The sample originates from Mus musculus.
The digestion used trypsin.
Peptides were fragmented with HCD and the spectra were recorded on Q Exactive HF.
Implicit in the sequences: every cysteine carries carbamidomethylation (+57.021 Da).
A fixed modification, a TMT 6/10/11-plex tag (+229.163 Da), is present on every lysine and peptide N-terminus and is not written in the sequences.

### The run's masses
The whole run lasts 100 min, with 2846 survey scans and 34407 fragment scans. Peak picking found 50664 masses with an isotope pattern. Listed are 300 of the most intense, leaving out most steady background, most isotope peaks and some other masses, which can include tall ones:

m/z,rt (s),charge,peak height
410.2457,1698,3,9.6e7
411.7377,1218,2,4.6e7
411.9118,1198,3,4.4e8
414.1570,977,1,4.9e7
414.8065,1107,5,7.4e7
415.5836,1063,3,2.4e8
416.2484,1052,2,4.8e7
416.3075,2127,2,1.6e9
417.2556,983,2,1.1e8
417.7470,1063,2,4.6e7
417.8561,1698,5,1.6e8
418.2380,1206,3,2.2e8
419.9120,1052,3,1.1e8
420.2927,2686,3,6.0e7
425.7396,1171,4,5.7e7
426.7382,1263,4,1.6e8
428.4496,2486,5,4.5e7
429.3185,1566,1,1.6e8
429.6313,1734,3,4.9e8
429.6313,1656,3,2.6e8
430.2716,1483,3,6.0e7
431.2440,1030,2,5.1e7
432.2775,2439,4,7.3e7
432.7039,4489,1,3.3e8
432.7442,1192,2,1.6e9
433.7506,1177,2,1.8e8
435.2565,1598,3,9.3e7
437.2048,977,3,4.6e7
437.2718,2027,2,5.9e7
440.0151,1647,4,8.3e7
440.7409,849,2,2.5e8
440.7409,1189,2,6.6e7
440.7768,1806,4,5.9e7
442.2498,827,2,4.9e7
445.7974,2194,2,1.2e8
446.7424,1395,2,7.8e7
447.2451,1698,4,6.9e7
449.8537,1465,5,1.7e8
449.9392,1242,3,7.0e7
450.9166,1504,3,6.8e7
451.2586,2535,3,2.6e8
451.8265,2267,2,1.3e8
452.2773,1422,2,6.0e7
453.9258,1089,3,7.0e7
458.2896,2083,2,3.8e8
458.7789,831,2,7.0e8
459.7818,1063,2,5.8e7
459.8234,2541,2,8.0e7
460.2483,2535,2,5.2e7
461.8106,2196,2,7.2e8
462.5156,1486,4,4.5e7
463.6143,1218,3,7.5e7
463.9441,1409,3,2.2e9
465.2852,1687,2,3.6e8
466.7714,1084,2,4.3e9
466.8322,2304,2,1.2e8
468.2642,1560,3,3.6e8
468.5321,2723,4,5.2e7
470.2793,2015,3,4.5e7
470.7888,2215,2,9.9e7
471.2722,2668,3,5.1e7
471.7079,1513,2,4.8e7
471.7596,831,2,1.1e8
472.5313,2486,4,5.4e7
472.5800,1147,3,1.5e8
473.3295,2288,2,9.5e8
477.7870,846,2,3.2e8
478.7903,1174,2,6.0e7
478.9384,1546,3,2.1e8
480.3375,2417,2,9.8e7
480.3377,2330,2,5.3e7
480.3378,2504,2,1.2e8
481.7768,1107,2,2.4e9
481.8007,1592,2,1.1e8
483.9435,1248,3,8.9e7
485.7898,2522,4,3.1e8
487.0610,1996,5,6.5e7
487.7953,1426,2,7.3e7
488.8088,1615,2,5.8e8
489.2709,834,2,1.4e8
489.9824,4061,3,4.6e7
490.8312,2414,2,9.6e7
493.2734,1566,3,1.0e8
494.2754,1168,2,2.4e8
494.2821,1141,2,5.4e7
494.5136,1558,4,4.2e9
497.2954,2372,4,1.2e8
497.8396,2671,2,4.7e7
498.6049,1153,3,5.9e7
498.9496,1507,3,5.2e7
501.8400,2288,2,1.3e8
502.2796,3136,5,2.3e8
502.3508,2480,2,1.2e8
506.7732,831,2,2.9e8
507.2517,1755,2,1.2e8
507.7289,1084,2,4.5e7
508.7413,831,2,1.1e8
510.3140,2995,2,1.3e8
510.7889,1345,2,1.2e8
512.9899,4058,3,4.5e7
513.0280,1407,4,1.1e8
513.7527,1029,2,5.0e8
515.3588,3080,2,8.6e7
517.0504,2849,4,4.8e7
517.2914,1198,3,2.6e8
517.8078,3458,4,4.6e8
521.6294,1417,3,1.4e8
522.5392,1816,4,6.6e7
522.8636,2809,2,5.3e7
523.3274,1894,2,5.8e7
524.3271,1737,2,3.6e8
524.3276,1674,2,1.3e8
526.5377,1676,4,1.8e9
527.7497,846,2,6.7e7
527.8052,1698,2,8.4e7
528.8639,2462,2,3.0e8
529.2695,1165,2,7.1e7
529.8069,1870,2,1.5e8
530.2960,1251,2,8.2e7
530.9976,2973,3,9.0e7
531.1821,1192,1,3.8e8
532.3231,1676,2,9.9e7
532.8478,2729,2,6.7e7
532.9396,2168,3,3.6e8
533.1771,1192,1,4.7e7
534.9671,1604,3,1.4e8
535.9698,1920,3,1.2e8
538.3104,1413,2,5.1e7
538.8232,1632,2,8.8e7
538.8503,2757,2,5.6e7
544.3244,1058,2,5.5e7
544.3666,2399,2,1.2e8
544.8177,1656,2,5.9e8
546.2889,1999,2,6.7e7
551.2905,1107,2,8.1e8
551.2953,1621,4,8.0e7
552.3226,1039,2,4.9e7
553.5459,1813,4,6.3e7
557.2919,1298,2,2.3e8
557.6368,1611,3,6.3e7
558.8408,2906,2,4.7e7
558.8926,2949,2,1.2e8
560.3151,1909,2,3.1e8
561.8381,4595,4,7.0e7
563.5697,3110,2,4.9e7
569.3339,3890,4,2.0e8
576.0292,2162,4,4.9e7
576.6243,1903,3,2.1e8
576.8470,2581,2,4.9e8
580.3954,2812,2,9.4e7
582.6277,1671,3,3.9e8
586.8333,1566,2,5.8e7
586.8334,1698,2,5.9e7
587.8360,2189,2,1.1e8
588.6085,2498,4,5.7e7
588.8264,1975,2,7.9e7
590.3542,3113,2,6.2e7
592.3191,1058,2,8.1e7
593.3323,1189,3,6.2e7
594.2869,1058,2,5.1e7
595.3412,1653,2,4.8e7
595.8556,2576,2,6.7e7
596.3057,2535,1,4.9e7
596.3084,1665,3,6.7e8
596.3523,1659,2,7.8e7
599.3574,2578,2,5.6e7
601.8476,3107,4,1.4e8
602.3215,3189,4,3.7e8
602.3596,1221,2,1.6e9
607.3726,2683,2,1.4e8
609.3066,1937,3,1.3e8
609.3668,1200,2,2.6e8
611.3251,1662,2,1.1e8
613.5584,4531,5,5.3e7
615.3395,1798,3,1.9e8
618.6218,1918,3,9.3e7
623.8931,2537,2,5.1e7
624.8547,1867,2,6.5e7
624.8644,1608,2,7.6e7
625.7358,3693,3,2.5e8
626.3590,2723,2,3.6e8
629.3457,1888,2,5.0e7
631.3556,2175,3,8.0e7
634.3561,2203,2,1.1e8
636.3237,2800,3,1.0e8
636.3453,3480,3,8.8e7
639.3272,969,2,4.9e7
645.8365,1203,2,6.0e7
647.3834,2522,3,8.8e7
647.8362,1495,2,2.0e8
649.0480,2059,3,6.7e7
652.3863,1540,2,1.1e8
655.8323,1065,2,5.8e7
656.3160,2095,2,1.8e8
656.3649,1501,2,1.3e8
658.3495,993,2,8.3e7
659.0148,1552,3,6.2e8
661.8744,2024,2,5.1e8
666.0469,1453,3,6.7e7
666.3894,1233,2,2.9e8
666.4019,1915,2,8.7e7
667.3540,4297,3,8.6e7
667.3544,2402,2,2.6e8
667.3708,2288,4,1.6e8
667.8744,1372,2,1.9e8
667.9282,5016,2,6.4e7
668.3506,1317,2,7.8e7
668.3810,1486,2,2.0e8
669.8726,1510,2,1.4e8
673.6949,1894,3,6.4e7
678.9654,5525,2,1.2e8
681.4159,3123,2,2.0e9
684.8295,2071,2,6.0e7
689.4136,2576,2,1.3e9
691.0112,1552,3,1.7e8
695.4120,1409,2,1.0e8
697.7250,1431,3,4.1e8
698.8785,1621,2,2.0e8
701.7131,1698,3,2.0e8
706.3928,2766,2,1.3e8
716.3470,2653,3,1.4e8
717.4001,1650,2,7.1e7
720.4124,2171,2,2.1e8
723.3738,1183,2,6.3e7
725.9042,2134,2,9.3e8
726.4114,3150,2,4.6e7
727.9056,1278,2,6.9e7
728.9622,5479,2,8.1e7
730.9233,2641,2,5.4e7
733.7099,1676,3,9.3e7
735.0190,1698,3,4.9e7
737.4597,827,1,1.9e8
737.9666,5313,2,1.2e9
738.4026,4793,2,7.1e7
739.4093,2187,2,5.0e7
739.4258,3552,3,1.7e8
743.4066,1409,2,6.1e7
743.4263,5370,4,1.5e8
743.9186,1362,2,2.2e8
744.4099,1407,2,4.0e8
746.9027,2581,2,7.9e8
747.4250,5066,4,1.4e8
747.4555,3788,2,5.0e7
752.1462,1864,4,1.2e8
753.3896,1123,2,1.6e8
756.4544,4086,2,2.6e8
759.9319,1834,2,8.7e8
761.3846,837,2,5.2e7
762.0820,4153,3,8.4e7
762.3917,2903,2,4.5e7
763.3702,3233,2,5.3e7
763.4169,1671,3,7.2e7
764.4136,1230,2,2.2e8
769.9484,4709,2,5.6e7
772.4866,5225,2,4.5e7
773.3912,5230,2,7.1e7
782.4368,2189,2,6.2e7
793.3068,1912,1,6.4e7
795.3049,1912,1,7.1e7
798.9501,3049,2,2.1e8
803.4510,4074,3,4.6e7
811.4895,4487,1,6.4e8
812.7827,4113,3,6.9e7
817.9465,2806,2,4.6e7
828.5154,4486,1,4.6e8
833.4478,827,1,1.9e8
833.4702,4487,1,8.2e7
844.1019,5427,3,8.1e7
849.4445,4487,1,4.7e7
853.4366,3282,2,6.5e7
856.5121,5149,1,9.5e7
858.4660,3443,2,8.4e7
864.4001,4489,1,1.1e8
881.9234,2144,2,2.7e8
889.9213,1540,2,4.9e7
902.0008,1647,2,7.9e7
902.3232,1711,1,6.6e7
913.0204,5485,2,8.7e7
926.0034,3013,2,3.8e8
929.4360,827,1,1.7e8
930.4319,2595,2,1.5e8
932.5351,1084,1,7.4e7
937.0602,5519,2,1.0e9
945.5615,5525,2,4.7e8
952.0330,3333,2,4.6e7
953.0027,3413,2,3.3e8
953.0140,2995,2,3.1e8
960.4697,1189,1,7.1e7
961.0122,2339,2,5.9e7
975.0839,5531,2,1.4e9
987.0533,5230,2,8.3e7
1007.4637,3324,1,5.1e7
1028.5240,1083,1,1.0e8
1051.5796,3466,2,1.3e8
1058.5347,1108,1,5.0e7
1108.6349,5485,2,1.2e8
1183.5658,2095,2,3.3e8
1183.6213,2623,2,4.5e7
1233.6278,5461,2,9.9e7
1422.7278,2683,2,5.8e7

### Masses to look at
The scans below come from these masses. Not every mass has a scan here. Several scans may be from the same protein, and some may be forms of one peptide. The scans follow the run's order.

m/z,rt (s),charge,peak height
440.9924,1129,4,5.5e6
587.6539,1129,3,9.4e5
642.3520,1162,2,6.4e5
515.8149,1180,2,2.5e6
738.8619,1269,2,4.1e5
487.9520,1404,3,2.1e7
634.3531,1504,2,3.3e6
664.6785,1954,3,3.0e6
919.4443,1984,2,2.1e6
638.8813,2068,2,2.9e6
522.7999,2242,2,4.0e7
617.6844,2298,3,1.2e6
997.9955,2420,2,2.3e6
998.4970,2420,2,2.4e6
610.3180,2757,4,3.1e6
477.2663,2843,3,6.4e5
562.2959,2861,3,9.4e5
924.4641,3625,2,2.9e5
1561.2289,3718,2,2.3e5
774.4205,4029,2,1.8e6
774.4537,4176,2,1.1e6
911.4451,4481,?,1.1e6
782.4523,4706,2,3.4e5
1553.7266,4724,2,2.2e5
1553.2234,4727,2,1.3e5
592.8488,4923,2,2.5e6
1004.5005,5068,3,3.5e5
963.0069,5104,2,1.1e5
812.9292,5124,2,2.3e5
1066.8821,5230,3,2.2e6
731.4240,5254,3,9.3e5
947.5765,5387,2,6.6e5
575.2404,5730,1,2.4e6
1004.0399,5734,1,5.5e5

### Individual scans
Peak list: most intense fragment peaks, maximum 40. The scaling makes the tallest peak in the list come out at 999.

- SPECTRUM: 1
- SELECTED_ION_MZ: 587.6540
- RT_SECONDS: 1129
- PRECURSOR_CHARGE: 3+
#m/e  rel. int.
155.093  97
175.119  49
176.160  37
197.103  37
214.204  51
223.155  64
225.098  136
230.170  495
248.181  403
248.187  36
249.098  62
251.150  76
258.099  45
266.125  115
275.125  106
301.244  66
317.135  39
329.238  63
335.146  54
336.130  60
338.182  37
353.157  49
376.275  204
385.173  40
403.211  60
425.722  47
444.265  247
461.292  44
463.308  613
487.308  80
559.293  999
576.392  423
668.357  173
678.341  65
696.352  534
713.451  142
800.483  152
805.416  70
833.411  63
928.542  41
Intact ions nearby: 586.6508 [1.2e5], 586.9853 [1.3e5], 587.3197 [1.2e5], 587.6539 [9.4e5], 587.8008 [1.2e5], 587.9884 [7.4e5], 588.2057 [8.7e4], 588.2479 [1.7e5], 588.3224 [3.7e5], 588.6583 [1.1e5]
Potential peptides: {"VDDHHQSHLSK": "99%"}
Fragment annotation: 559.293 (b3), 463.308 (y2), 696.352 (b4), 230.170 (cleaved tag), 576.392 (y3), 444.265 (b2), 376.275 (y1), 668.357 (a4), 800.483 (y5), 713.451 (y4), 225.098 (internal SH), 266.125 (internal HQ), 275.125 (internal HH), 251.150 (internal HL), 805.416 (a5), 301.244 (a1), 678.341 (b4-18), 223.155 (y2-18^2), 329.238 (b1), 833.411 (b5), 335.146 (internal HQS-18), 353.157 (internal HQS), 928.542 (y6), 197.103 (internal SH-28), 338.182 (internal SHL)

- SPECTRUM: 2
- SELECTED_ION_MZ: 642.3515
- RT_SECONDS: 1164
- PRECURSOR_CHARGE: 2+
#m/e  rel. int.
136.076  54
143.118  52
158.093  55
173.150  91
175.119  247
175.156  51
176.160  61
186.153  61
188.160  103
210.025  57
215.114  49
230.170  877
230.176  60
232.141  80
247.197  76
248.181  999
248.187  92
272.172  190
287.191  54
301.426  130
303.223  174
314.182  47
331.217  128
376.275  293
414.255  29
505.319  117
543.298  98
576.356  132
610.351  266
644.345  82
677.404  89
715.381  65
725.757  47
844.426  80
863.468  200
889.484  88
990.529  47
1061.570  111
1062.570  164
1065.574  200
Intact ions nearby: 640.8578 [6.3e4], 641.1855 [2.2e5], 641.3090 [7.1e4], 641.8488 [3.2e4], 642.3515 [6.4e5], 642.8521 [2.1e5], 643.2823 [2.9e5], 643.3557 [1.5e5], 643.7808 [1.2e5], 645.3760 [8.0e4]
Potential peptides: {"TM[+15.9949]ETAEK": "99%"}
Fragment annotation: 230.170 (cleaved tag), 376.275 (y1), 610.351 (p-64^2), 303.223 (a1), 576.356 (y3), 331.217 (b1), 505.319 (y2), 543.298 (b3-64), 677.404 (y4), 889.484 (y6-64), 644.345 (b4-64), 844.426 (b6-64), 715.381 (b5-64), 414.255 (b2-64)

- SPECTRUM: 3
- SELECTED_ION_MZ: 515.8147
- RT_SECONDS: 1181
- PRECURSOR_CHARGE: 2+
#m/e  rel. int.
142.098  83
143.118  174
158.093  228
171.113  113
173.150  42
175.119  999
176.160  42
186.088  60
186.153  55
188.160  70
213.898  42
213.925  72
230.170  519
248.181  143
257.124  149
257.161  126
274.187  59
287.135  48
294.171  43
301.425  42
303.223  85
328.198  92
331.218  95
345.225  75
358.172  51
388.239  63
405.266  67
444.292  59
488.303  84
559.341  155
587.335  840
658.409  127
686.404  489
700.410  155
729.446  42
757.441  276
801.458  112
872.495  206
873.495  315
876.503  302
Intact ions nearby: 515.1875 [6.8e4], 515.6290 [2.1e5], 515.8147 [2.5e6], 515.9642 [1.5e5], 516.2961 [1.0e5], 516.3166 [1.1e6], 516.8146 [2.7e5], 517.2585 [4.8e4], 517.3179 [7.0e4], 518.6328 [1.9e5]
Potential peptides: {"TGQAVAVR": "99%"}
Fragment annotation: 175.119 (y1), 587.335 (b4), 230.170 (cleaved tag), 686.404 (b5), 757.441 (b6), 158.093 (y1-17), 143.118 (internal AV-28), 559.341 (a4), 700.410 (y7), 257.124 (internal GQA), 658.409 (a5), 257.161 (y2-17), 171.113 (internal AV), 331.218 (b1), 328.198 (y3-17), 303.223 (a1), 488.303 (a3), 345.225 (y3), 388.239 (b2), 186.088 (internal GQ), 444.292 (y4), 274.187 (y2), 729.446 (a6)

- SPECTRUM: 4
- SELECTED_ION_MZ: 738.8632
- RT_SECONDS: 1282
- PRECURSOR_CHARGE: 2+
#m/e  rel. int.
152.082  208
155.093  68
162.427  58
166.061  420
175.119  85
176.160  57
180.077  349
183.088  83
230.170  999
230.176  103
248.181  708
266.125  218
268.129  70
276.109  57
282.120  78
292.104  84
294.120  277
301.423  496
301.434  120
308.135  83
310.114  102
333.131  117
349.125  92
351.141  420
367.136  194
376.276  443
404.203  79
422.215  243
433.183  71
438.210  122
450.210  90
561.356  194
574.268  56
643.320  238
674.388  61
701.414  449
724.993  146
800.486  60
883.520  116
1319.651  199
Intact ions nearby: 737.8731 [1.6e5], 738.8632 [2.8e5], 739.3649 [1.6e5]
Potential peptides: not identified

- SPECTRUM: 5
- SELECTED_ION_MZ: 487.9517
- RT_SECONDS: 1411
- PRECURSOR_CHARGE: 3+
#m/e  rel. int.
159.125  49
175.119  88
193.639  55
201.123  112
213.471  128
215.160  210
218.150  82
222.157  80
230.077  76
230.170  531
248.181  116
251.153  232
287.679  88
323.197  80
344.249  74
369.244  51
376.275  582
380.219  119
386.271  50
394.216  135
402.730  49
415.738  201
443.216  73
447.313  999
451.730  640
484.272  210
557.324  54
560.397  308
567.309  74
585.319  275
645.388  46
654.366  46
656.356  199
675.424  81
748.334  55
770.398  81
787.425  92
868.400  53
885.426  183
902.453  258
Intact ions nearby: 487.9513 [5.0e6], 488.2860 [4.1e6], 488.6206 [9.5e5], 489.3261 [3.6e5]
Potential peptides: {"RDTANDLAK": "99%"}
Fragment annotation: 447.313 (y2), 451.730 (b6^2), 376.275 (y1), 230.170 (cleaved tag), 560.397 (y3), 585.319 (b3-17), 902.453 (b6), 251.153 (b2^2), 484.272 (b2-17), 656.356 (b4-17), 885.426 (b6-17), 394.216 (b5^2), 787.425 (b5), 770.398 (b5-17), 675.424 (y4), 230.077 (internal ND), 443.216 (b6-17^2), 193.639 (b1^2), 386.271 (b1)

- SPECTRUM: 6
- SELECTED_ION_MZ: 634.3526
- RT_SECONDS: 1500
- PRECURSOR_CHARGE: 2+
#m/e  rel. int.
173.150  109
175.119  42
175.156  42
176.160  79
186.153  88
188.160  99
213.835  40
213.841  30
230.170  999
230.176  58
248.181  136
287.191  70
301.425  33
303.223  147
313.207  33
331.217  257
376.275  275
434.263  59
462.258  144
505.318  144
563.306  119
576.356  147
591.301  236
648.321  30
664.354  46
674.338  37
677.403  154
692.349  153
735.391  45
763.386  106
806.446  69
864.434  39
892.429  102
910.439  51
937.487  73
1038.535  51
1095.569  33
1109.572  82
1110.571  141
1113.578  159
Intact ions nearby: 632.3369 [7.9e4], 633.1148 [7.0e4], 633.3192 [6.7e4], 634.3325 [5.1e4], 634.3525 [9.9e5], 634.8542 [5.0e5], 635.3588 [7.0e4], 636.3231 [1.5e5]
Against scan 2, this peptide measures about 16.00 Da lighter. Recurring here: that scan's b1, y1, y2, y3 and y4.
Potential peptides: {"TMETAEK": "99%"}
Fragment annotation: 230.170 (cleaved tag), 376.275 (y1), 331.217 (b1), 591.301 (b3), 677.403 (y4), 692.349 (b4), 303.223 (a1), 576.356 (y3), 505.318 (y2), 462.258 (b2), 563.306 (a3), 763.386 (b5), 892.429 (b6), 937.487 (y6), 806.446 (y5), 434.263 (a2), 664.354 (a4), 735.391 (a5), 864.434 (a6), 674.338 (b4-18)

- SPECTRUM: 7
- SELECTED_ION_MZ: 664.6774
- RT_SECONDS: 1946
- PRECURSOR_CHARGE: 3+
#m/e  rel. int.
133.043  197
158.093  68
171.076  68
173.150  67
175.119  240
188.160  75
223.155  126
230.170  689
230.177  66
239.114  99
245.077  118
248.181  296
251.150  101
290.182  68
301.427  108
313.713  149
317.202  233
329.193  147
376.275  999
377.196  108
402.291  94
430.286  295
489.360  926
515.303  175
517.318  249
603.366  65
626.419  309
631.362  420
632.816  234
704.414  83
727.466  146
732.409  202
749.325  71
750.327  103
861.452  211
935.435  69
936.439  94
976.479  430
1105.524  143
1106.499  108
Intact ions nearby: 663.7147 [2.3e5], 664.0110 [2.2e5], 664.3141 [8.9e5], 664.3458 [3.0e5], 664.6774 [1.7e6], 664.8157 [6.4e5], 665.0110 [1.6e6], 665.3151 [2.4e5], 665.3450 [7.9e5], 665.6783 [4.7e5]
Potential peptides: {"SLSNTEDECTHLK": "99%"}
Fragment annotation: 376.275 (y1), 489.360 (y2), 230.170 (cleaved tag), 976.479 (b7), 631.362 (b4), 626.419 (y3), 430.286 (b2), 517.318 (b3), 317.202 (b1), 861.452 (b6), 732.409 (b5), 133.043 (immonium C(cam)), 313.713 (y3^2), 727.466 (y4), 1105.524 (b8), 223.155 (internal HL-28), 245.077 (internal ED), 251.150 (internal HL), 239.114 (internal TH), 402.291 (a2), 704.414 (a5), 603.366 (a4)

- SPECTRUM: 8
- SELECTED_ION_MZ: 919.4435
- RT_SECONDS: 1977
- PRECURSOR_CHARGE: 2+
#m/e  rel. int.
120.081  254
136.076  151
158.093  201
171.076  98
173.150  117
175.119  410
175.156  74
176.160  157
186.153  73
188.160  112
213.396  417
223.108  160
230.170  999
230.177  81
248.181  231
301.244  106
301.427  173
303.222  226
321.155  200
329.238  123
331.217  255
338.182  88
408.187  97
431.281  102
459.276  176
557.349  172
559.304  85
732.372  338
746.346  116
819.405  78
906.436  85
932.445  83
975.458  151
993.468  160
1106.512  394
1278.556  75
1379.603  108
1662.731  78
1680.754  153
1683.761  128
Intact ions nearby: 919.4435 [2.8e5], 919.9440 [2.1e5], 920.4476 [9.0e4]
Potential peptides: {"TQTGDSSSVSSFSYR": "99%"}
Fragment annotation: 230.170 (cleaved tag), 175.119 (y1), 1106.512 (y10), 732.372 (b5), 331.217 (b1), 120.081 (immonium F), 303.222 (a1), 158.093 (y1-17), 321.155 (y2-17), 459.276 (b2), 993.468 (b8), 975.458 (b8-18), 136.076 (immonium Y), 746.346 (y6), 1379.603 (y13), 431.281 (a2), 408.187 (y3-17), 338.182 (y2), 906.436 (b7), 932.445 (y8), 819.405 (b6), 1278.556 (y12)

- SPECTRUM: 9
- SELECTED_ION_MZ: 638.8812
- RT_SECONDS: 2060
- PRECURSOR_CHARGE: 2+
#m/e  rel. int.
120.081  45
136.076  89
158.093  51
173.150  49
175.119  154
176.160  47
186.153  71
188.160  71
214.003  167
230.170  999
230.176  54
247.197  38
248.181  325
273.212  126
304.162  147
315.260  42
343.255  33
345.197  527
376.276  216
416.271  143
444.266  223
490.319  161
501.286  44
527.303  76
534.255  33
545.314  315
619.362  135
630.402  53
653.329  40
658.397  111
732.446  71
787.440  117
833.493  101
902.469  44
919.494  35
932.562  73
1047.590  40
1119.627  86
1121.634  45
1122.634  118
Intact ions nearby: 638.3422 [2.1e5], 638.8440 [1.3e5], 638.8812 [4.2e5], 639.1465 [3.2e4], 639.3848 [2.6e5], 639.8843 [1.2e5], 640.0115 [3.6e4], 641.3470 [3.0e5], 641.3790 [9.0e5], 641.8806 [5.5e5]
Potential peptides: {"DVTIENK": "99%"}
Fragment annotation: 230.170 (cleaved tag), 345.197 (b1), 545.314 (b3), 444.266 (b2), 376.276 (y1), 490.319 (y2), 416.271 (a2), 619.362 (y3), 787.440 (b5), 658.397 (b4), 833.493 (y5), 527.303 (b3-18), 932.562 (y6), 732.446 (y4), 630.402 (a4)

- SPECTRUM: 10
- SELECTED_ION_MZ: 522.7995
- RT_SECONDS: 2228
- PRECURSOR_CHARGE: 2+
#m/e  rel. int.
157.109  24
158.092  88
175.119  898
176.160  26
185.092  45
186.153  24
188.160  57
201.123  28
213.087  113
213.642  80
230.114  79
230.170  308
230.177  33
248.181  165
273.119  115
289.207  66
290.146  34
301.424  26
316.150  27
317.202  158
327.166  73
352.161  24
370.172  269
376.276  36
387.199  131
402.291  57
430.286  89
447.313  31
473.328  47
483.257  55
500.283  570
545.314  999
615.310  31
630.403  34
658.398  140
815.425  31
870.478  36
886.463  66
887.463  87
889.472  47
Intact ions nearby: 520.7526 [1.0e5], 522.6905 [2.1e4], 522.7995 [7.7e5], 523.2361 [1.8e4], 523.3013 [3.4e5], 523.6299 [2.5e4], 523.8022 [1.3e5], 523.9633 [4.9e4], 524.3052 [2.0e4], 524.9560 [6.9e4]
Potential peptides: {"SLDLPDR": "99%"}
Fragment annotation: 545.314 (b3), 175.119 (y1), 500.283 (y4), 230.170 (cleaved tag), 370.172 (y3-17), 317.202 (b1), 658.398 (b4), 387.199 (y3), 273.119 (y2-17), 213.087 (internal PD), 430.286 (b2), 158.092 (y1-17), 289.207 (a1), 402.291 (a2), 483.257 (y4-17), 185.092 (internal PD-28), 870.478 (b6), 290.146 (y2), 630.403 (a4), 615.310 (y5), 157.109 (y1-18)

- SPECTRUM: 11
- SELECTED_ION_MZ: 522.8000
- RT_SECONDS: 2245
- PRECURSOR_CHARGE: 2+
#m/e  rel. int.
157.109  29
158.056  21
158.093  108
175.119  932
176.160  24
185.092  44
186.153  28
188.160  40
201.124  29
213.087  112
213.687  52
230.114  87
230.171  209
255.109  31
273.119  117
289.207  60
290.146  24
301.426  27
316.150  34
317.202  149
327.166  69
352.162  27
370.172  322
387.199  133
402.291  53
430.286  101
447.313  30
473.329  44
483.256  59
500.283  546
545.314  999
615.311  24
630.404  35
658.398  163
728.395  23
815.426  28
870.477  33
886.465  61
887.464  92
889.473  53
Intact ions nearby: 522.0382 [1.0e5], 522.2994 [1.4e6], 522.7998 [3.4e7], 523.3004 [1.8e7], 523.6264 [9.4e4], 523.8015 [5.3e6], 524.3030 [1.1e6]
Same precursor as scan 10 and at about the same time. Recurring here: scan 10's b3, b4, b6, y1, y2, y3, y4 and y5.
Potential peptides: {"SLDLPDR": "99%"}
Fragment annotation: 545.314 (b3), 175.119 (y1), 500.283 (y4), 370.172 (y3-17), 230.171 (cleaved tag), 658.398 (b4), 317.202 (b1), 387.199 (y3), 273.119 (y2-17), 213.087 (internal PD), 158.093 (y1-17), 430.286 (b2), 289.207 (a1), 483.256 (y4-17), 402.291 (a2), 185.092 (internal PD-28), 630.404 (a4), 870.477 (b6), 157.109 (y1-18), 290.146 (y2), 615.311 (y5), 728.395 (y6)

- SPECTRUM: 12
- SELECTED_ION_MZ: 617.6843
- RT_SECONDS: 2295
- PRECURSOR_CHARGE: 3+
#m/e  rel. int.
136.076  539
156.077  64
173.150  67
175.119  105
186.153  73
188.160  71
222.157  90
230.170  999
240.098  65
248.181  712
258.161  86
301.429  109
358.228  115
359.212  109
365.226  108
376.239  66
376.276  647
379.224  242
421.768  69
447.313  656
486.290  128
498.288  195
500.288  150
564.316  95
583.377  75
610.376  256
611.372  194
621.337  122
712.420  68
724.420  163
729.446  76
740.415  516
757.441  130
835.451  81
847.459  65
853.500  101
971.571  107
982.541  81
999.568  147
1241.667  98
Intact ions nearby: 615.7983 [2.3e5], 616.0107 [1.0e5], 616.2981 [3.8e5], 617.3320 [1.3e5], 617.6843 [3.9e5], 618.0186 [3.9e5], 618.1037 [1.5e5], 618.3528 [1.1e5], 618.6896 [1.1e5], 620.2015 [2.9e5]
Potential peptides: {"ERIEIEQNYAK": "99%"}
Fragment annotation: 230.170 (cleaved tag), 447.313 (y2), 376.276 (y1), 136.076 (immonium Y), 740.415 (b4-17), 610.376 (y3), 379.224 (b4^2), 498.288 (b2-17), 611.372 (b3-17), 724.420 (y4), 500.288 (b6^2), 999.568 (b6), 757.441 (b4), 621.337 (b8^2), 359.212 (b1), 971.571 (a6), 853.500 (b5-17), 1241.667 (b8), 564.316 (b7^2), 258.161 (b2^2), 835.451 (y5-17), 982.541 (b6-17), 729.446 (a4)

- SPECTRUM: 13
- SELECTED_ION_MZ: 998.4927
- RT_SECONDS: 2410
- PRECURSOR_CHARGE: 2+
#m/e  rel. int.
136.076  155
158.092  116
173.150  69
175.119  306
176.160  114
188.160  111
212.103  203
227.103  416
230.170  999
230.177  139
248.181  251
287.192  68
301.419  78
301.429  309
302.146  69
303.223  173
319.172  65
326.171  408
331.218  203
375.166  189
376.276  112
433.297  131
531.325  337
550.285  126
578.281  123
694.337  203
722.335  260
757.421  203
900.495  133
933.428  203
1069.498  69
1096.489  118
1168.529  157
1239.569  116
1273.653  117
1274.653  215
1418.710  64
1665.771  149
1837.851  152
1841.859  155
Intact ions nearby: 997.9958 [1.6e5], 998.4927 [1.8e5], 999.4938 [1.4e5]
Potential peptides: unknown

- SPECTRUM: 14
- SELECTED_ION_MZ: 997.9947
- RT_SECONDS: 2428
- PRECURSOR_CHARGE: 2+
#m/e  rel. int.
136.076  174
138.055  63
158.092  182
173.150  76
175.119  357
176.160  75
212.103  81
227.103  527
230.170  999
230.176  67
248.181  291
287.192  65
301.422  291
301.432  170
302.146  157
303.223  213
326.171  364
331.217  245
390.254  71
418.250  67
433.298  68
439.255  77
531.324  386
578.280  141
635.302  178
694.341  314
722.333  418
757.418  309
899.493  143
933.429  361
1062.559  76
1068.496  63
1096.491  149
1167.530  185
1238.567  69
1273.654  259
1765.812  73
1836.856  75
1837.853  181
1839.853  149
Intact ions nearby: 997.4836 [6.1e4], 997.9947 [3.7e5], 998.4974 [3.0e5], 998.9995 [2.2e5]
Potential peptides: {"TSCGSPNYAAPEVISGR": "99%"}
Fragment annotation: 230.170 (cleaved tag), 227.103 (internal PE), 722.333 (b5), 531.324 (y5), 326.171 (internal PEV), 933.429 (b7), 175.119 (y1), 694.341 (a5), 757.418 (y7), 1273.654 (y12), 331.217 (b1), 303.223 (a1), 1167.530 (b9), 158.092 (y1-17), 635.302 (b4), 136.076 (immonium Y), 302.146 (y3-17), 1096.491 (b8), 899.493 (y9), 578.280 (b3), 212.103 (internal PN), 439.255 (internal PEVI), 1062.559 (y10), 390.254 (a2), 1238.567 (b10), 418.250 (b2), 1068.496 (a8)

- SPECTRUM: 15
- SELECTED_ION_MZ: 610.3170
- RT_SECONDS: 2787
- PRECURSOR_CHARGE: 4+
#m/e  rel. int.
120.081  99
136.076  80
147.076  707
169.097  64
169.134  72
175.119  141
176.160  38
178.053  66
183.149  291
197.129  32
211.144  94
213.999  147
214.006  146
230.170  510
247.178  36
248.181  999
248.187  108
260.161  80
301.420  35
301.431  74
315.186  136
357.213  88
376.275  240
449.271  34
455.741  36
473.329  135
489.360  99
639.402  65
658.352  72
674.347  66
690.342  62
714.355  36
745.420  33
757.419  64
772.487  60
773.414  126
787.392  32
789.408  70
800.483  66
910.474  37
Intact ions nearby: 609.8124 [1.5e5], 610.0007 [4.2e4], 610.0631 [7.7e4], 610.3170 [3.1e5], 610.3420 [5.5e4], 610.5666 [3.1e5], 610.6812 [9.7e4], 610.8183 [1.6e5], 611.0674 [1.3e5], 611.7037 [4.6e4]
Potential peptides: no peptide assigned

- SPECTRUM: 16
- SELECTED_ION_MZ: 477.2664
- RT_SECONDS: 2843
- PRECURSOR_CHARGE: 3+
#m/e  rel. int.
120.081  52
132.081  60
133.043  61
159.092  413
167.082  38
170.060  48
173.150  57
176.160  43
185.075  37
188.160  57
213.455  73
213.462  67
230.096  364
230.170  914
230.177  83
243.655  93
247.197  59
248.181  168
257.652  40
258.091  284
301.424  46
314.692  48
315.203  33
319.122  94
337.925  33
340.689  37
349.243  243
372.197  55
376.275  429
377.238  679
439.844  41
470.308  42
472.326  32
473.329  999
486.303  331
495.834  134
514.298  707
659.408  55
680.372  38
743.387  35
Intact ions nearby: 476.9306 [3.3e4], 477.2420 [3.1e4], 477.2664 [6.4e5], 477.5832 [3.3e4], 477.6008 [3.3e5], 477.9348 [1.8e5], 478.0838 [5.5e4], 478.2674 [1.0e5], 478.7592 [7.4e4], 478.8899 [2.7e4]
Potential peptides: {"FHPCWPK": "95%"}
Fragment annotation: 473.329 (y2), 230.170 (cleaved tag), 514.298 (b2), 377.238 (b1), 376.275 (y1), 159.092 (immonium W), 230.096 (internal PC-28), 486.303 (a2), 258.091 (internal PC), 349.243 (a1), 133.043 (immonium C(cam)), 659.408 (y3), 120.081 (immonium F), 257.652 (b2^2)

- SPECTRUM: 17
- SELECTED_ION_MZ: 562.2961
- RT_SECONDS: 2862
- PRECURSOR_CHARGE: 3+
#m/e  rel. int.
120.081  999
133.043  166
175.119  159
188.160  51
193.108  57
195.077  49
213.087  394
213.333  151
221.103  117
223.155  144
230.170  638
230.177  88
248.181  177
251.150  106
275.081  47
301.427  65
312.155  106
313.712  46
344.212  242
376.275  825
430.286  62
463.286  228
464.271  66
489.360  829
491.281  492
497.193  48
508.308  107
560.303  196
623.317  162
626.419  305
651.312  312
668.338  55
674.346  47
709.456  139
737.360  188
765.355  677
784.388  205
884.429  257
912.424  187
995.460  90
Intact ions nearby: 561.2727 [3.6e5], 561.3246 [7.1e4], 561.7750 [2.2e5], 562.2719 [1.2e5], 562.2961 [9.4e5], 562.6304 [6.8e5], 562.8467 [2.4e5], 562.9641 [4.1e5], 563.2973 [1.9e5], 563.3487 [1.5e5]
Potential peptides: {"GGFCNFM[+15.9949]HLK": "99%"}
Fragment annotation: 120.081 (immonium F), 489.360 (y2), 376.275 (y1), 765.355 (b5), 230.170 (cleaved tag), 491.281 (b3), 651.312 (b4), 626.419 (y3), 884.429 (a6), 344.212 (b2), 463.286 (a3), 737.360 (a5), 912.424 (b6), 133.043 (immonium C(cam)), 623.317 (a4), 223.155 (internal HL-28), 709.456 (y4-64), 251.150 (internal HL), 995.460 (b7-64), 275.081 (internal CN), 313.712 (y3^2)

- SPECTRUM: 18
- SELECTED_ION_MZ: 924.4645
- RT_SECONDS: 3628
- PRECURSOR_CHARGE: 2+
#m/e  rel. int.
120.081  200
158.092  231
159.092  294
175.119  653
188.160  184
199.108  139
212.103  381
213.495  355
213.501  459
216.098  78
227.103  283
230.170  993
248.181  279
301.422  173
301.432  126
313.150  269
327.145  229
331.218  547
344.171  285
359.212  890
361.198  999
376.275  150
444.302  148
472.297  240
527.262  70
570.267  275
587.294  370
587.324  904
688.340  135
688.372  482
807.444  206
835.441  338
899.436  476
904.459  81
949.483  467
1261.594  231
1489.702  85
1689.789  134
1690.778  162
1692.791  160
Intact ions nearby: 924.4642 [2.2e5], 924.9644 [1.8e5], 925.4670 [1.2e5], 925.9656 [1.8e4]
Potential peptides: {"ELDTFNPNTPEWR": "99%"}
Fragment annotation: 361.198 (y2), 230.170 (cleaved tag), 587.324 (b3), 359.212 (b1), 175.119 (y1), 331.218 (a1), 688.372 (b4), 899.436 (y7), 949.483 (b6), 212.103 (internal NP), 587.294 (y4), 835.441 (b5), 159.092 (immonium W), 344.171 (y2-17), 227.103 (internal PE), 570.267 (y4-17), 313.150 (internal PNT), 472.297 (b2), 158.092 (y1-17), 1261.594 (y10), 807.444 (a5), 120.081 (immonium F), 444.302 (a2), 199.108 (internal TP), 688.340 (y5), 1489.702 (y12), 216.098 (internal NT)

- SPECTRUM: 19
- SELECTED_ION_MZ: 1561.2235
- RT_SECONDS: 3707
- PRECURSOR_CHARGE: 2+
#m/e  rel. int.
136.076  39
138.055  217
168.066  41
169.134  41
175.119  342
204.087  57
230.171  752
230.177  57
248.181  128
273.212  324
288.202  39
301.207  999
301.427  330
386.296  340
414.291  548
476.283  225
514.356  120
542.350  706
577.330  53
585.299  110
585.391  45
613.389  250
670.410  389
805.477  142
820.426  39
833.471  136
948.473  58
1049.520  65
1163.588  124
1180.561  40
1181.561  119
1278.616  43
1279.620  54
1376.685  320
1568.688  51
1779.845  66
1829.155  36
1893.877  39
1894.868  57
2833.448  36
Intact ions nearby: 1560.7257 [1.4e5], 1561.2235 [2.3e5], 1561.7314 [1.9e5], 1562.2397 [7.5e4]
Potential peptides: {"AIQAGYSQDDECIPVM[+15.9949]TSSN[+0.9840]MTSTIR": "45%", "AIQAGYSQDDECIPVM[+15.9949]TSSNMTSTIR selected as M+1": "25%", "AIQAGYSQDDECIPVMTSSNM[+15.9949]TSTIR selected as M+1": "10%", "AIQAGYSQDDECIP[+15.9949]VMTSSNMTSTIR selected as M+1": "5%"}
Fragment annotation for the first candidate: 301.207 (b1), 230.171 (cleaved tag), 542.350 (b3), 414.291 (b2), 670.410 (b5), 175.119 (y1), 386.296 (a2), 273.212 (a1), 613.389 (b4), 476.283 (y4), 805.477 (a6), 833.471 (b6), 1163.588 (b9), 514.356 (a3), 1279.620 (b10 M+1), 577.330 (y5), 585.391 (a4), 1278.616 (b10), 136.076 (immonium Y), 288.202 (y2)

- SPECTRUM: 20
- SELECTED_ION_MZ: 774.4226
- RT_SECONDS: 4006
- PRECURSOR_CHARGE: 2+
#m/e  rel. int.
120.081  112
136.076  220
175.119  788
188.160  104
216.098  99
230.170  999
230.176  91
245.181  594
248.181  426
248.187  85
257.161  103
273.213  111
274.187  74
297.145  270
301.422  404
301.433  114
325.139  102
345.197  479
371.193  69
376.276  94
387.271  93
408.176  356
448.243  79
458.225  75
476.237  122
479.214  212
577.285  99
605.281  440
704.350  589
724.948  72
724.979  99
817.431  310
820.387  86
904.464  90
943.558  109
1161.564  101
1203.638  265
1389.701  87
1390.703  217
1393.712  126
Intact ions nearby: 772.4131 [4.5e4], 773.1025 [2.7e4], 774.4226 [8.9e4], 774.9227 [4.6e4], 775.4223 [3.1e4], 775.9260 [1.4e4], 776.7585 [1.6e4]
Potential peptides: {"DMEVLSQEIVR": "99%"}
Fragment annotation: 230.170 (cleaved tag), 175.119 (y1), 704.350 (b4), 345.197 (b1), 605.281 (b3), 817.431 (b5), 1203.638 (y10), 476.237 (b2), 943.558 (y8), 257.161 (y2-17), 1161.564 (b8), 577.285 (a3), 216.098 (internal SQ), 387.271 (y3), 904.464 (b6), 448.243 (a2), 458.225 (b2-18), 274.187 (y2), 371.193 (internal QEI)

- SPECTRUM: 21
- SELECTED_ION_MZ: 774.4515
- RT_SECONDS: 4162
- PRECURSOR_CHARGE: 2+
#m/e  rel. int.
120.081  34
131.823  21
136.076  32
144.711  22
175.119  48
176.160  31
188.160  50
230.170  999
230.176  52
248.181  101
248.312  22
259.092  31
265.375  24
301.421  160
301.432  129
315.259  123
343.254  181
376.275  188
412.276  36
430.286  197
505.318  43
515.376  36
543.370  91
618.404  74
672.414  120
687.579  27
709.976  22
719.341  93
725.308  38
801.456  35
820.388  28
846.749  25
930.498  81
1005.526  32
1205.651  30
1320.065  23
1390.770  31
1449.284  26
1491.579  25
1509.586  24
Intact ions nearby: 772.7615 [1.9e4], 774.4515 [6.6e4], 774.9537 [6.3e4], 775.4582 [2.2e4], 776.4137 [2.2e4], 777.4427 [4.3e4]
Potential peptides: {"LSIEEELEK": "99%"}
Fragment annotation: 230.170 (cleaved tag), 430.286 (b2), 376.275 (y1), 343.254 (b1), 315.259 (a1), 672.414 (b4), 543.370 (b3), 930.498 (b6), 618.404 (y3), 505.318 (y2), 412.276 (b2-18), 515.376 (a3), 801.456 (b5), 1005.526 (y6), 1205.651 (y8)

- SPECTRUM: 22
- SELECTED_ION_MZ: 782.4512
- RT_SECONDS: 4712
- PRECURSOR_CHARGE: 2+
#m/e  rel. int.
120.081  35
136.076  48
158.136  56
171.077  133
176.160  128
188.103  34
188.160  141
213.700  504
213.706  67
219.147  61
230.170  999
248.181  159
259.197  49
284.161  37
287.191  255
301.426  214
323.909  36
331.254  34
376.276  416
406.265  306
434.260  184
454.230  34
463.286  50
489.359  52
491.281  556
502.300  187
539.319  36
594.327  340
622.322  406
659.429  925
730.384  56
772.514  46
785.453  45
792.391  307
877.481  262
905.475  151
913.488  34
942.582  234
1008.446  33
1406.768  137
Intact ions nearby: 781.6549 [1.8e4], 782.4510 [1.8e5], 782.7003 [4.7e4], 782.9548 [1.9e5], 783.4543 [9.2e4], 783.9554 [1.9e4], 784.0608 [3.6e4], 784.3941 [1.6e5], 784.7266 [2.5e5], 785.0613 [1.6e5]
Potential peptides: {"GFGMP[+15.9949]GLP[+15.9949]GLK": "75%"}
Fragment annotation: 230.170 (cleaved tag), 659.429 (y4), 491.281 (b3), 376.276 (y1), 622.322 (b4), 594.327 (a4), 792.391 (b6), 406.265 (a2), 877.481 (a7), 287.191 (b1), 942.582 (y7), 434.260 (b2), 905.475 (b7), 171.077 (internal P[+15.9949]G), 489.359 (y2), 463.286 (a3), 259.197 (a1), 772.514 (y5), 284.161 (internal P[+15.9949]GL), 120.081 (immonium F), 454.230 (internal P[+15.9949]GLP[+15.9949]G)

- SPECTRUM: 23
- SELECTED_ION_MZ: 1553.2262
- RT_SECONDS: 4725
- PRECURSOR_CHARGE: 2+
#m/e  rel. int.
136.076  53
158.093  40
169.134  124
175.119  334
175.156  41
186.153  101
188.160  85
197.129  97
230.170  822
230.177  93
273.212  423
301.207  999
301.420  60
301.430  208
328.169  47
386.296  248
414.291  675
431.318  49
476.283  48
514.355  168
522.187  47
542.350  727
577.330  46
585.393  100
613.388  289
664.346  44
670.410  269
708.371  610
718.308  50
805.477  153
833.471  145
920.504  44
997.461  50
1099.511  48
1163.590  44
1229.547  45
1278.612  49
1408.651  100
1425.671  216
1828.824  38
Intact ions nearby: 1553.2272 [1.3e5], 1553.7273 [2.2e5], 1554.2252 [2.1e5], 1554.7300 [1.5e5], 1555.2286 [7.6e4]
Potential peptides: {"AIQAGYSQDDECIPVMTSSN[+0.9840]MTSTIR": "99%"}
Fragment annotation: 301.207 (b1), 230.170 (cleaved tag), 542.350 (b3), 414.291 (b2), 708.371 (y6), 273.212 (a1), 175.119 (y1), 613.388 (b4), 670.410 (b5), 386.296 (a2), 1425.671 (y13), 514.355 (a3), 805.477 (a6), 833.471 (b6), 169.134 (internal PV-28), 585.393 (a4), 1408.651 (y13-17), 197.129 (internal PV), 136.076 (immonium Y), 997.461 (y9), 1278.612 (b10), 476.283 (y4), 328.169 (internal PVM), 577.330 (y5), 1229.547 (y11), 1163.590 (b9), 920.504 (b7), 158.093 (y1-17)

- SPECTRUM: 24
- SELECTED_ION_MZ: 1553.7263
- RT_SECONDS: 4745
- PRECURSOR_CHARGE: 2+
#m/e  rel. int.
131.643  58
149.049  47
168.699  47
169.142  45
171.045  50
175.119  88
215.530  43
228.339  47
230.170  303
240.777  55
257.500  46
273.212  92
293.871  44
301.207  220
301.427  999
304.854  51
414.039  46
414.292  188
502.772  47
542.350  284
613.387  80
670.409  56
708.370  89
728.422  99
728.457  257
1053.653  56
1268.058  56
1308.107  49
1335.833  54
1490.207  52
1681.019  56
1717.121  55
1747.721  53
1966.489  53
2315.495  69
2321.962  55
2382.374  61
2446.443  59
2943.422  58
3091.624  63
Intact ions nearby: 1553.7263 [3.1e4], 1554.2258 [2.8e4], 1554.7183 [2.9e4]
Potential peptides: {"AIQAGYSQDDECIPVMTSSN[+0.9840]MTSTIR selected as M+1": "65%", "AIQAGYSQ[+0.9840]DDECIPVMTSSNMTSTIR selected as M+1": "15%", "AIQAGYSQDDECIPVMTSSNMTSTIR selected as M+2": "10%"}
Either deamidation, or the instrument picked a heavier isotope.
Fragment annotation for the first candidate: 230.170 (cleaved tag), 542.350 (b3), 301.207 (b1), 414.292 (b2), 273.212 (a1), 708.370 (y6), 175.119 (y1), 613.387 (b4), 670.409 (b5)

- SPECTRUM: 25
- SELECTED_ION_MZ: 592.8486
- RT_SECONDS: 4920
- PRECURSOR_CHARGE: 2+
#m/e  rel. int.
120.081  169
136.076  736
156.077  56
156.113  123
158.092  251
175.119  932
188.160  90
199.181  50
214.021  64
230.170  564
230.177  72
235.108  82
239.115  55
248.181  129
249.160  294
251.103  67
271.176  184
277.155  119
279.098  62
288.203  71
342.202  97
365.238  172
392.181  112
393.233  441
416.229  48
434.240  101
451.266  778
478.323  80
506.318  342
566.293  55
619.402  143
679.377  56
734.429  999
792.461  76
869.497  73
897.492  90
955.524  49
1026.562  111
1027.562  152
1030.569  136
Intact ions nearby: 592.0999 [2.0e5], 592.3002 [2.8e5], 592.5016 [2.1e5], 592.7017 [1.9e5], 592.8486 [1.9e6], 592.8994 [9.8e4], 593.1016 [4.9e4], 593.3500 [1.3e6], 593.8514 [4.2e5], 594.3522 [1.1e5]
Potential peptides: {"YILDYLR": "99%"}
Fragment annotation: 734.429 (b4), 175.119 (y1), 451.266 (y3), 136.076 (immonium Y), 230.170 (cleaved tag), 393.233 (b1), 506.318 (b2), 249.160 (internal YL-28), 158.092 (y1-17), 271.176 (y2-17), 365.238 (a1), 619.402 (b3), 277.155 (internal YL), 392.181 (internal LDY), 434.240 (y3-17), 342.202 (internal ILD), 897.492 (b5), 478.323 (a2), 792.461 (y6), 869.497 (a5), 288.203 (y2), 251.103 (internal DY-28), 279.098 (internal DY), 679.377 (y5), 566.293 (y4)

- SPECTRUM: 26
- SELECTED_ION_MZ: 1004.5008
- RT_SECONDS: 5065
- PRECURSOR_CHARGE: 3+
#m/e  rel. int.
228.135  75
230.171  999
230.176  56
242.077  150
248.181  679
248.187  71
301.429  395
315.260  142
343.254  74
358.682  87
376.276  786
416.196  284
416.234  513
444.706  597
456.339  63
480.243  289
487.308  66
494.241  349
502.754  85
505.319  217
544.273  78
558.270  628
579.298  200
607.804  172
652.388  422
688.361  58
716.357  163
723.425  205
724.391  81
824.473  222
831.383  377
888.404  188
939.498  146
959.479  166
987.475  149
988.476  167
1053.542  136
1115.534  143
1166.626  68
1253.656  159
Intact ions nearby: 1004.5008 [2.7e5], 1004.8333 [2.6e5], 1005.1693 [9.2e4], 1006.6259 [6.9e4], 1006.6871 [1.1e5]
Potential peptides: {"ADYHDGVQVVDCGLSLNDTAFEK": "99%"}
Fragment annotation: 230.171 (cleaved tag), 376.276 (y1), 558.270 (b8^2), 444.706 (b6^2), 416.234 (b2), 652.388 (y3), 831.383 (b5), 494.241 (b7^2), 416.196 (b5^2), 824.473 (y5), 505.319 (y2), 723.425 (y4), 579.298 (b3), 888.404 (b6), 607.804 (b9^2), 988.476 (b7 M+1), 959.479 (a7), 716.357 (b4), 1253.656 (y9), 987.475 (b7), 939.498 (y6), 1115.534 (b8), 1053.542 (y7), 358.682 (b4^2), 228.135 (internal VQ), 1166.626 (y8), 487.308 (y2-18), 688.361 (a4)

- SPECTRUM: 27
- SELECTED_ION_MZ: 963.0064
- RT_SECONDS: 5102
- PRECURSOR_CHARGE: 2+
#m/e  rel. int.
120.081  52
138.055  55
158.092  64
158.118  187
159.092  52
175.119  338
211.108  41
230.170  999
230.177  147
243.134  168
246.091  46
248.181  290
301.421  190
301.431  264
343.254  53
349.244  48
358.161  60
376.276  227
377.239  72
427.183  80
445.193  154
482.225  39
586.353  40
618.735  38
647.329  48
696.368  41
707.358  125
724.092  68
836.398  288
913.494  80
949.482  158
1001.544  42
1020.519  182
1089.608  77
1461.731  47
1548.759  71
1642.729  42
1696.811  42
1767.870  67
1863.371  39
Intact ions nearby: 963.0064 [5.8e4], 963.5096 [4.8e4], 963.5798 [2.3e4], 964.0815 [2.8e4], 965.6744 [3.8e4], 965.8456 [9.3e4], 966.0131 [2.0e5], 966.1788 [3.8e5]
Potential peptides: no reliable match

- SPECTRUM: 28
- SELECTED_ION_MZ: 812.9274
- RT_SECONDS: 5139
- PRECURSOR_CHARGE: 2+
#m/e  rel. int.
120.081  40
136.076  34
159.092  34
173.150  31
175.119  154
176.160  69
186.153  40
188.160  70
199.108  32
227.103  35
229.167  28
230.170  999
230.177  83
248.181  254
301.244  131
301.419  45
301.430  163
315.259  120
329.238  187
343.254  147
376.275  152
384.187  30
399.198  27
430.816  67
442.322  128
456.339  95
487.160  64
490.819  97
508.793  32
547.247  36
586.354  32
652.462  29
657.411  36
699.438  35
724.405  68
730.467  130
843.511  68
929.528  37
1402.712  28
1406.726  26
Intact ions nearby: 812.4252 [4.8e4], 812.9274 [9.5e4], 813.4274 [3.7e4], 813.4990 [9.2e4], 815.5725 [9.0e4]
Potential peptides: not identified

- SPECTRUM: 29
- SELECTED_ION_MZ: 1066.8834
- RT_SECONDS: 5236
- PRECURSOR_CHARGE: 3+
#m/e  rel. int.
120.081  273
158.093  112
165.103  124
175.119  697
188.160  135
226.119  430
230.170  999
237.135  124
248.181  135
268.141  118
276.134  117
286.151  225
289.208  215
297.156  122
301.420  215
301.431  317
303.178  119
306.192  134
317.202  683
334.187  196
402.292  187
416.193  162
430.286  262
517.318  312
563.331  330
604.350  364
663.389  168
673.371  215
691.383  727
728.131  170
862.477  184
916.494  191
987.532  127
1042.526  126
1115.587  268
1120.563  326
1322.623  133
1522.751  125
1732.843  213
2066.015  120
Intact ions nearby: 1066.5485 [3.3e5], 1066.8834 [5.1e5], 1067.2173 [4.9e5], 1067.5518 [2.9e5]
Potential peptides: {"SLSSSPQAQPPRPAELSDEEVAELFQR selected as M+1": "85%", "SLSSSPQAQPPR[+0.9840]PAELSDEEVAELFQR": "5%"}
Either deamidation, or the instrument picked a heavier isotope.
Fragment annotation for the first candidate: 230.170 (cleaved tag), 691.383 (b5), 175.119 (y1), 317.202 (b1), 226.119 (internal PQ), 604.350 (b4), 563.331 (y4), 1120.563 (y9), 517.318 (b3), 120.081 (immonium F), 1115.587 (b9), 430.286 (b2), 286.151 (y2-17), 673.371 (b5-18), 289.208 (a1), 1732.843 (y15), 916.494 (b7), 402.292 (a2), 862.477 (y7), 663.389 (a5), 1322.623 (y11), 987.532 (b8), 297.156 (internal PQA), 2066.015 (y18-17), 303.178 (y2), 276.134 (internal FQ), 158.093 (y1-17)

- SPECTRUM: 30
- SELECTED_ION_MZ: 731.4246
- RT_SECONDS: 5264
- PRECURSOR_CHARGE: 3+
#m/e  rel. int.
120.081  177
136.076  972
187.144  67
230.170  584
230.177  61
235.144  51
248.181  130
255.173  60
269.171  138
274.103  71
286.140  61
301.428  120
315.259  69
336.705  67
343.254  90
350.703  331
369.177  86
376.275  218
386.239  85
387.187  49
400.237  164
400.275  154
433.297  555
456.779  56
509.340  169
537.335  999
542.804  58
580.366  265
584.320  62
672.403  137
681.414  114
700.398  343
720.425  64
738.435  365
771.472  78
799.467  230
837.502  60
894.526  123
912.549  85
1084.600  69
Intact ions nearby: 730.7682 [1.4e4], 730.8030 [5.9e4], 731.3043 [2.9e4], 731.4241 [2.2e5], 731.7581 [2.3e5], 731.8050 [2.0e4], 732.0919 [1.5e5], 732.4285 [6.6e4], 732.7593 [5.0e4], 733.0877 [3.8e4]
Potential peptides: {"IGHYVLGDTLGVGTFGK": "99%"}
Fragment annotation: 537.335 (b3), 136.076 (immonium Y), 230.170 (cleaved tag), 433.297 (y2), 738.435 (y5), 700.398 (b4), 350.703 (b4^2), 580.366 (y3), 799.467 (b5), 376.275 (y1), 120.081 (immonium F), 509.340 (a3), 400.237 (b5^2), 400.275 (b2), 269.171 (b3^2), 672.403 (a4), 894.526 (y7), 681.414 (y4), 343.254 (b1), 912.549 (b6), 771.472 (a5), 274.103 (internal GDT), 1084.600 (b8), 315.259 (a1), 720.425 (y5-18), 584.320 (b9-18^2), 286.140 (internal LGD), 837.502 (y6), 542.804 (b8^2), 456.779 (b6^2), 387.187 (internal LGDT)

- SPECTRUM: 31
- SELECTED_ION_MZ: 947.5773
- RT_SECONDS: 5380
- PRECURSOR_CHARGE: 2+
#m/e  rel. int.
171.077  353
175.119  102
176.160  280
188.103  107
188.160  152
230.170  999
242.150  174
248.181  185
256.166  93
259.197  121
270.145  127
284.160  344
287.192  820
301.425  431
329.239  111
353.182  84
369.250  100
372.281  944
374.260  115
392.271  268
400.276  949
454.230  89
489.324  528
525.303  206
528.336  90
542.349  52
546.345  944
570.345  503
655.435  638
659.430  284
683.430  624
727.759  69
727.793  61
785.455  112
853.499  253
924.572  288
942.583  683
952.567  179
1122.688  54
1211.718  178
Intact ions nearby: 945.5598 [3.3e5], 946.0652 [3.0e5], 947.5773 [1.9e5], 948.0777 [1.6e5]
Potential peptides: {"GLP[+15.9949]GLP[+15.9949]GVP[+15.9949]GLLGP[+15.9949]K": "75%"}
Fragment annotation: 230.170 (cleaved tag), 400.276 (b2), 372.281 (a2), 546.345 (y3), 287.192 (b1), 942.583 (y7), 655.435 (a5), 683.430 (b5), 489.324 (y2), 570.345 (b4), 171.077 (internal P[+15.9949]G), 284.160 (internal LP[+15.9949]G), 924.572 (a8), 659.430 (y4), 853.499 (b7), 952.567 (b8), 1211.718 (y10), 270.145 (internal P[+15.9949]GV), 259.197 (a1), 528.336 (y3-18), 454.230 (internal P[+15.9949]GLP[+15.9949]G), 542.349 (a4)

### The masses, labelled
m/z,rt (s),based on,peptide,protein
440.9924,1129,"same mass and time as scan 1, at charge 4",VDDHHQSHLSK,Dlgap2
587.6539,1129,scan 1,VDDHHQSHLSK,Dlgap2
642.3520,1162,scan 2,TM[+15.9949]ETAEK,Sugp2
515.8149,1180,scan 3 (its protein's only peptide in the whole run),TGQAVAVR,Ctbp2 (rests on one peptide)
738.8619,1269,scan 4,unknown,-
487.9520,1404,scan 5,RDTANDLAK,Kctd16
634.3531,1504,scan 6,TMETAEK,Sugp2
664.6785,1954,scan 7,SLSNTEDECTHLK,Slmap
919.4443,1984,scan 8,TQTGDSSSVSSFSYR,Gripap1
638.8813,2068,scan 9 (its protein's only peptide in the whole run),DVTIENK,Sestd1 (rests on one peptide)
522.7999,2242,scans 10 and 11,SLDLPDR,Dlgap2
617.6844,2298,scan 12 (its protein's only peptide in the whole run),ERIEIEQNYAK,Fnbp1l (rests on one peptide)
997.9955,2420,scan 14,TSCGSPNYAAPEVISGR,Prkaa2 (or a close relative)
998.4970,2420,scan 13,unknown,-
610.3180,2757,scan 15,unknown,-
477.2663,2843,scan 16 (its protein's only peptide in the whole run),FHPCWPK,Entpd2 (rests on one peptide)
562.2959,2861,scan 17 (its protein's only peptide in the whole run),GGFCNFM[+15.9949]HLK,U2af1 (rests on one peptide)
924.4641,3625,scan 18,ELDTFNPNTPEWR,Sorcs2
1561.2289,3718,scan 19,AIQAGYSQDDECIPVM[+15.9949]TSSN[+0.9840]MTSTIR (modification uncertain),Dlgap2
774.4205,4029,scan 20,DMEVLSQEIVR,Gripap1
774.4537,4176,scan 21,LSIEEELEK,Kctd16
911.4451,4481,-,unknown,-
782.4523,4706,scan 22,GFGMP[+15.9949]GLP[+15.9949]GLK (uncertain),"Col8a1, if the peptide is right"
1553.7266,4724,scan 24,AIQAGYSQDDECIPVMTSSN[+0.9840]MTSTIR selected as M+1 (uncertain),Dlgap2
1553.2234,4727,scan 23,AIQAGYSQDDECIPVMTSSN[+0.9840]MTSTIR,Dlgap2
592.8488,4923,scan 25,YILDYLR,Kctd16 (or a close relative)
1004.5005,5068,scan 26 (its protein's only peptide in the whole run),ADYHDGVQVVDCGLSLNDTAFEK,Adgrl2 (rests on one peptide)
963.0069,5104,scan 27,unknown,-
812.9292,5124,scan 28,unknown,-
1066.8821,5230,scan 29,SLSSSPQAQPPRPAELSDEEVAELFQR selected as M+1,Gripap1
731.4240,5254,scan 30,IGHYVLGDTLGVGTFGK,Prkaa2
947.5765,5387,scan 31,GLP[+15.9949]GLP[+15.9949]GVP[+15.9949]GLLGP[+15.9949]K (uncertain),"Col8a1, if the peptide is right"
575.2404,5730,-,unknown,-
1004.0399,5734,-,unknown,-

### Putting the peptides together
- Scans 1, 10, 11, 19, 23 and 24: 3 peptides of Disks large-associated protein 2 (Dlgap2, Q8BJ42). These scans cover residues 266-276, 578-603 and 1012-1018 of its 1059 residues.
- Scans 5, 21 and 25: 3 peptides of BTB/POZ domain-containing protein KCTD16 (Kctd16, Q5DTY9). These scans cover residues 59-67, 84-90 and 388-396 of its 427 residues. 1 of the peptides could also come from a close relative.
- Scans 8, 20 and 29: 3 peptides of GRIP1-associated protein 1 (Gripap1, Q8VD04). These scans cover residues 624-638, 653-679 and 777-787 of its 806 residues.
- Scans 14 and 30: 2 peptides of 5'-AMP-activated protein kinase catalytic subunit alpha-2 (Prkaa2, Q8BRK8). These scans cover residues 13-29 and 172-188 of its 552 residues. 1 of the peptides could also come from a close relative.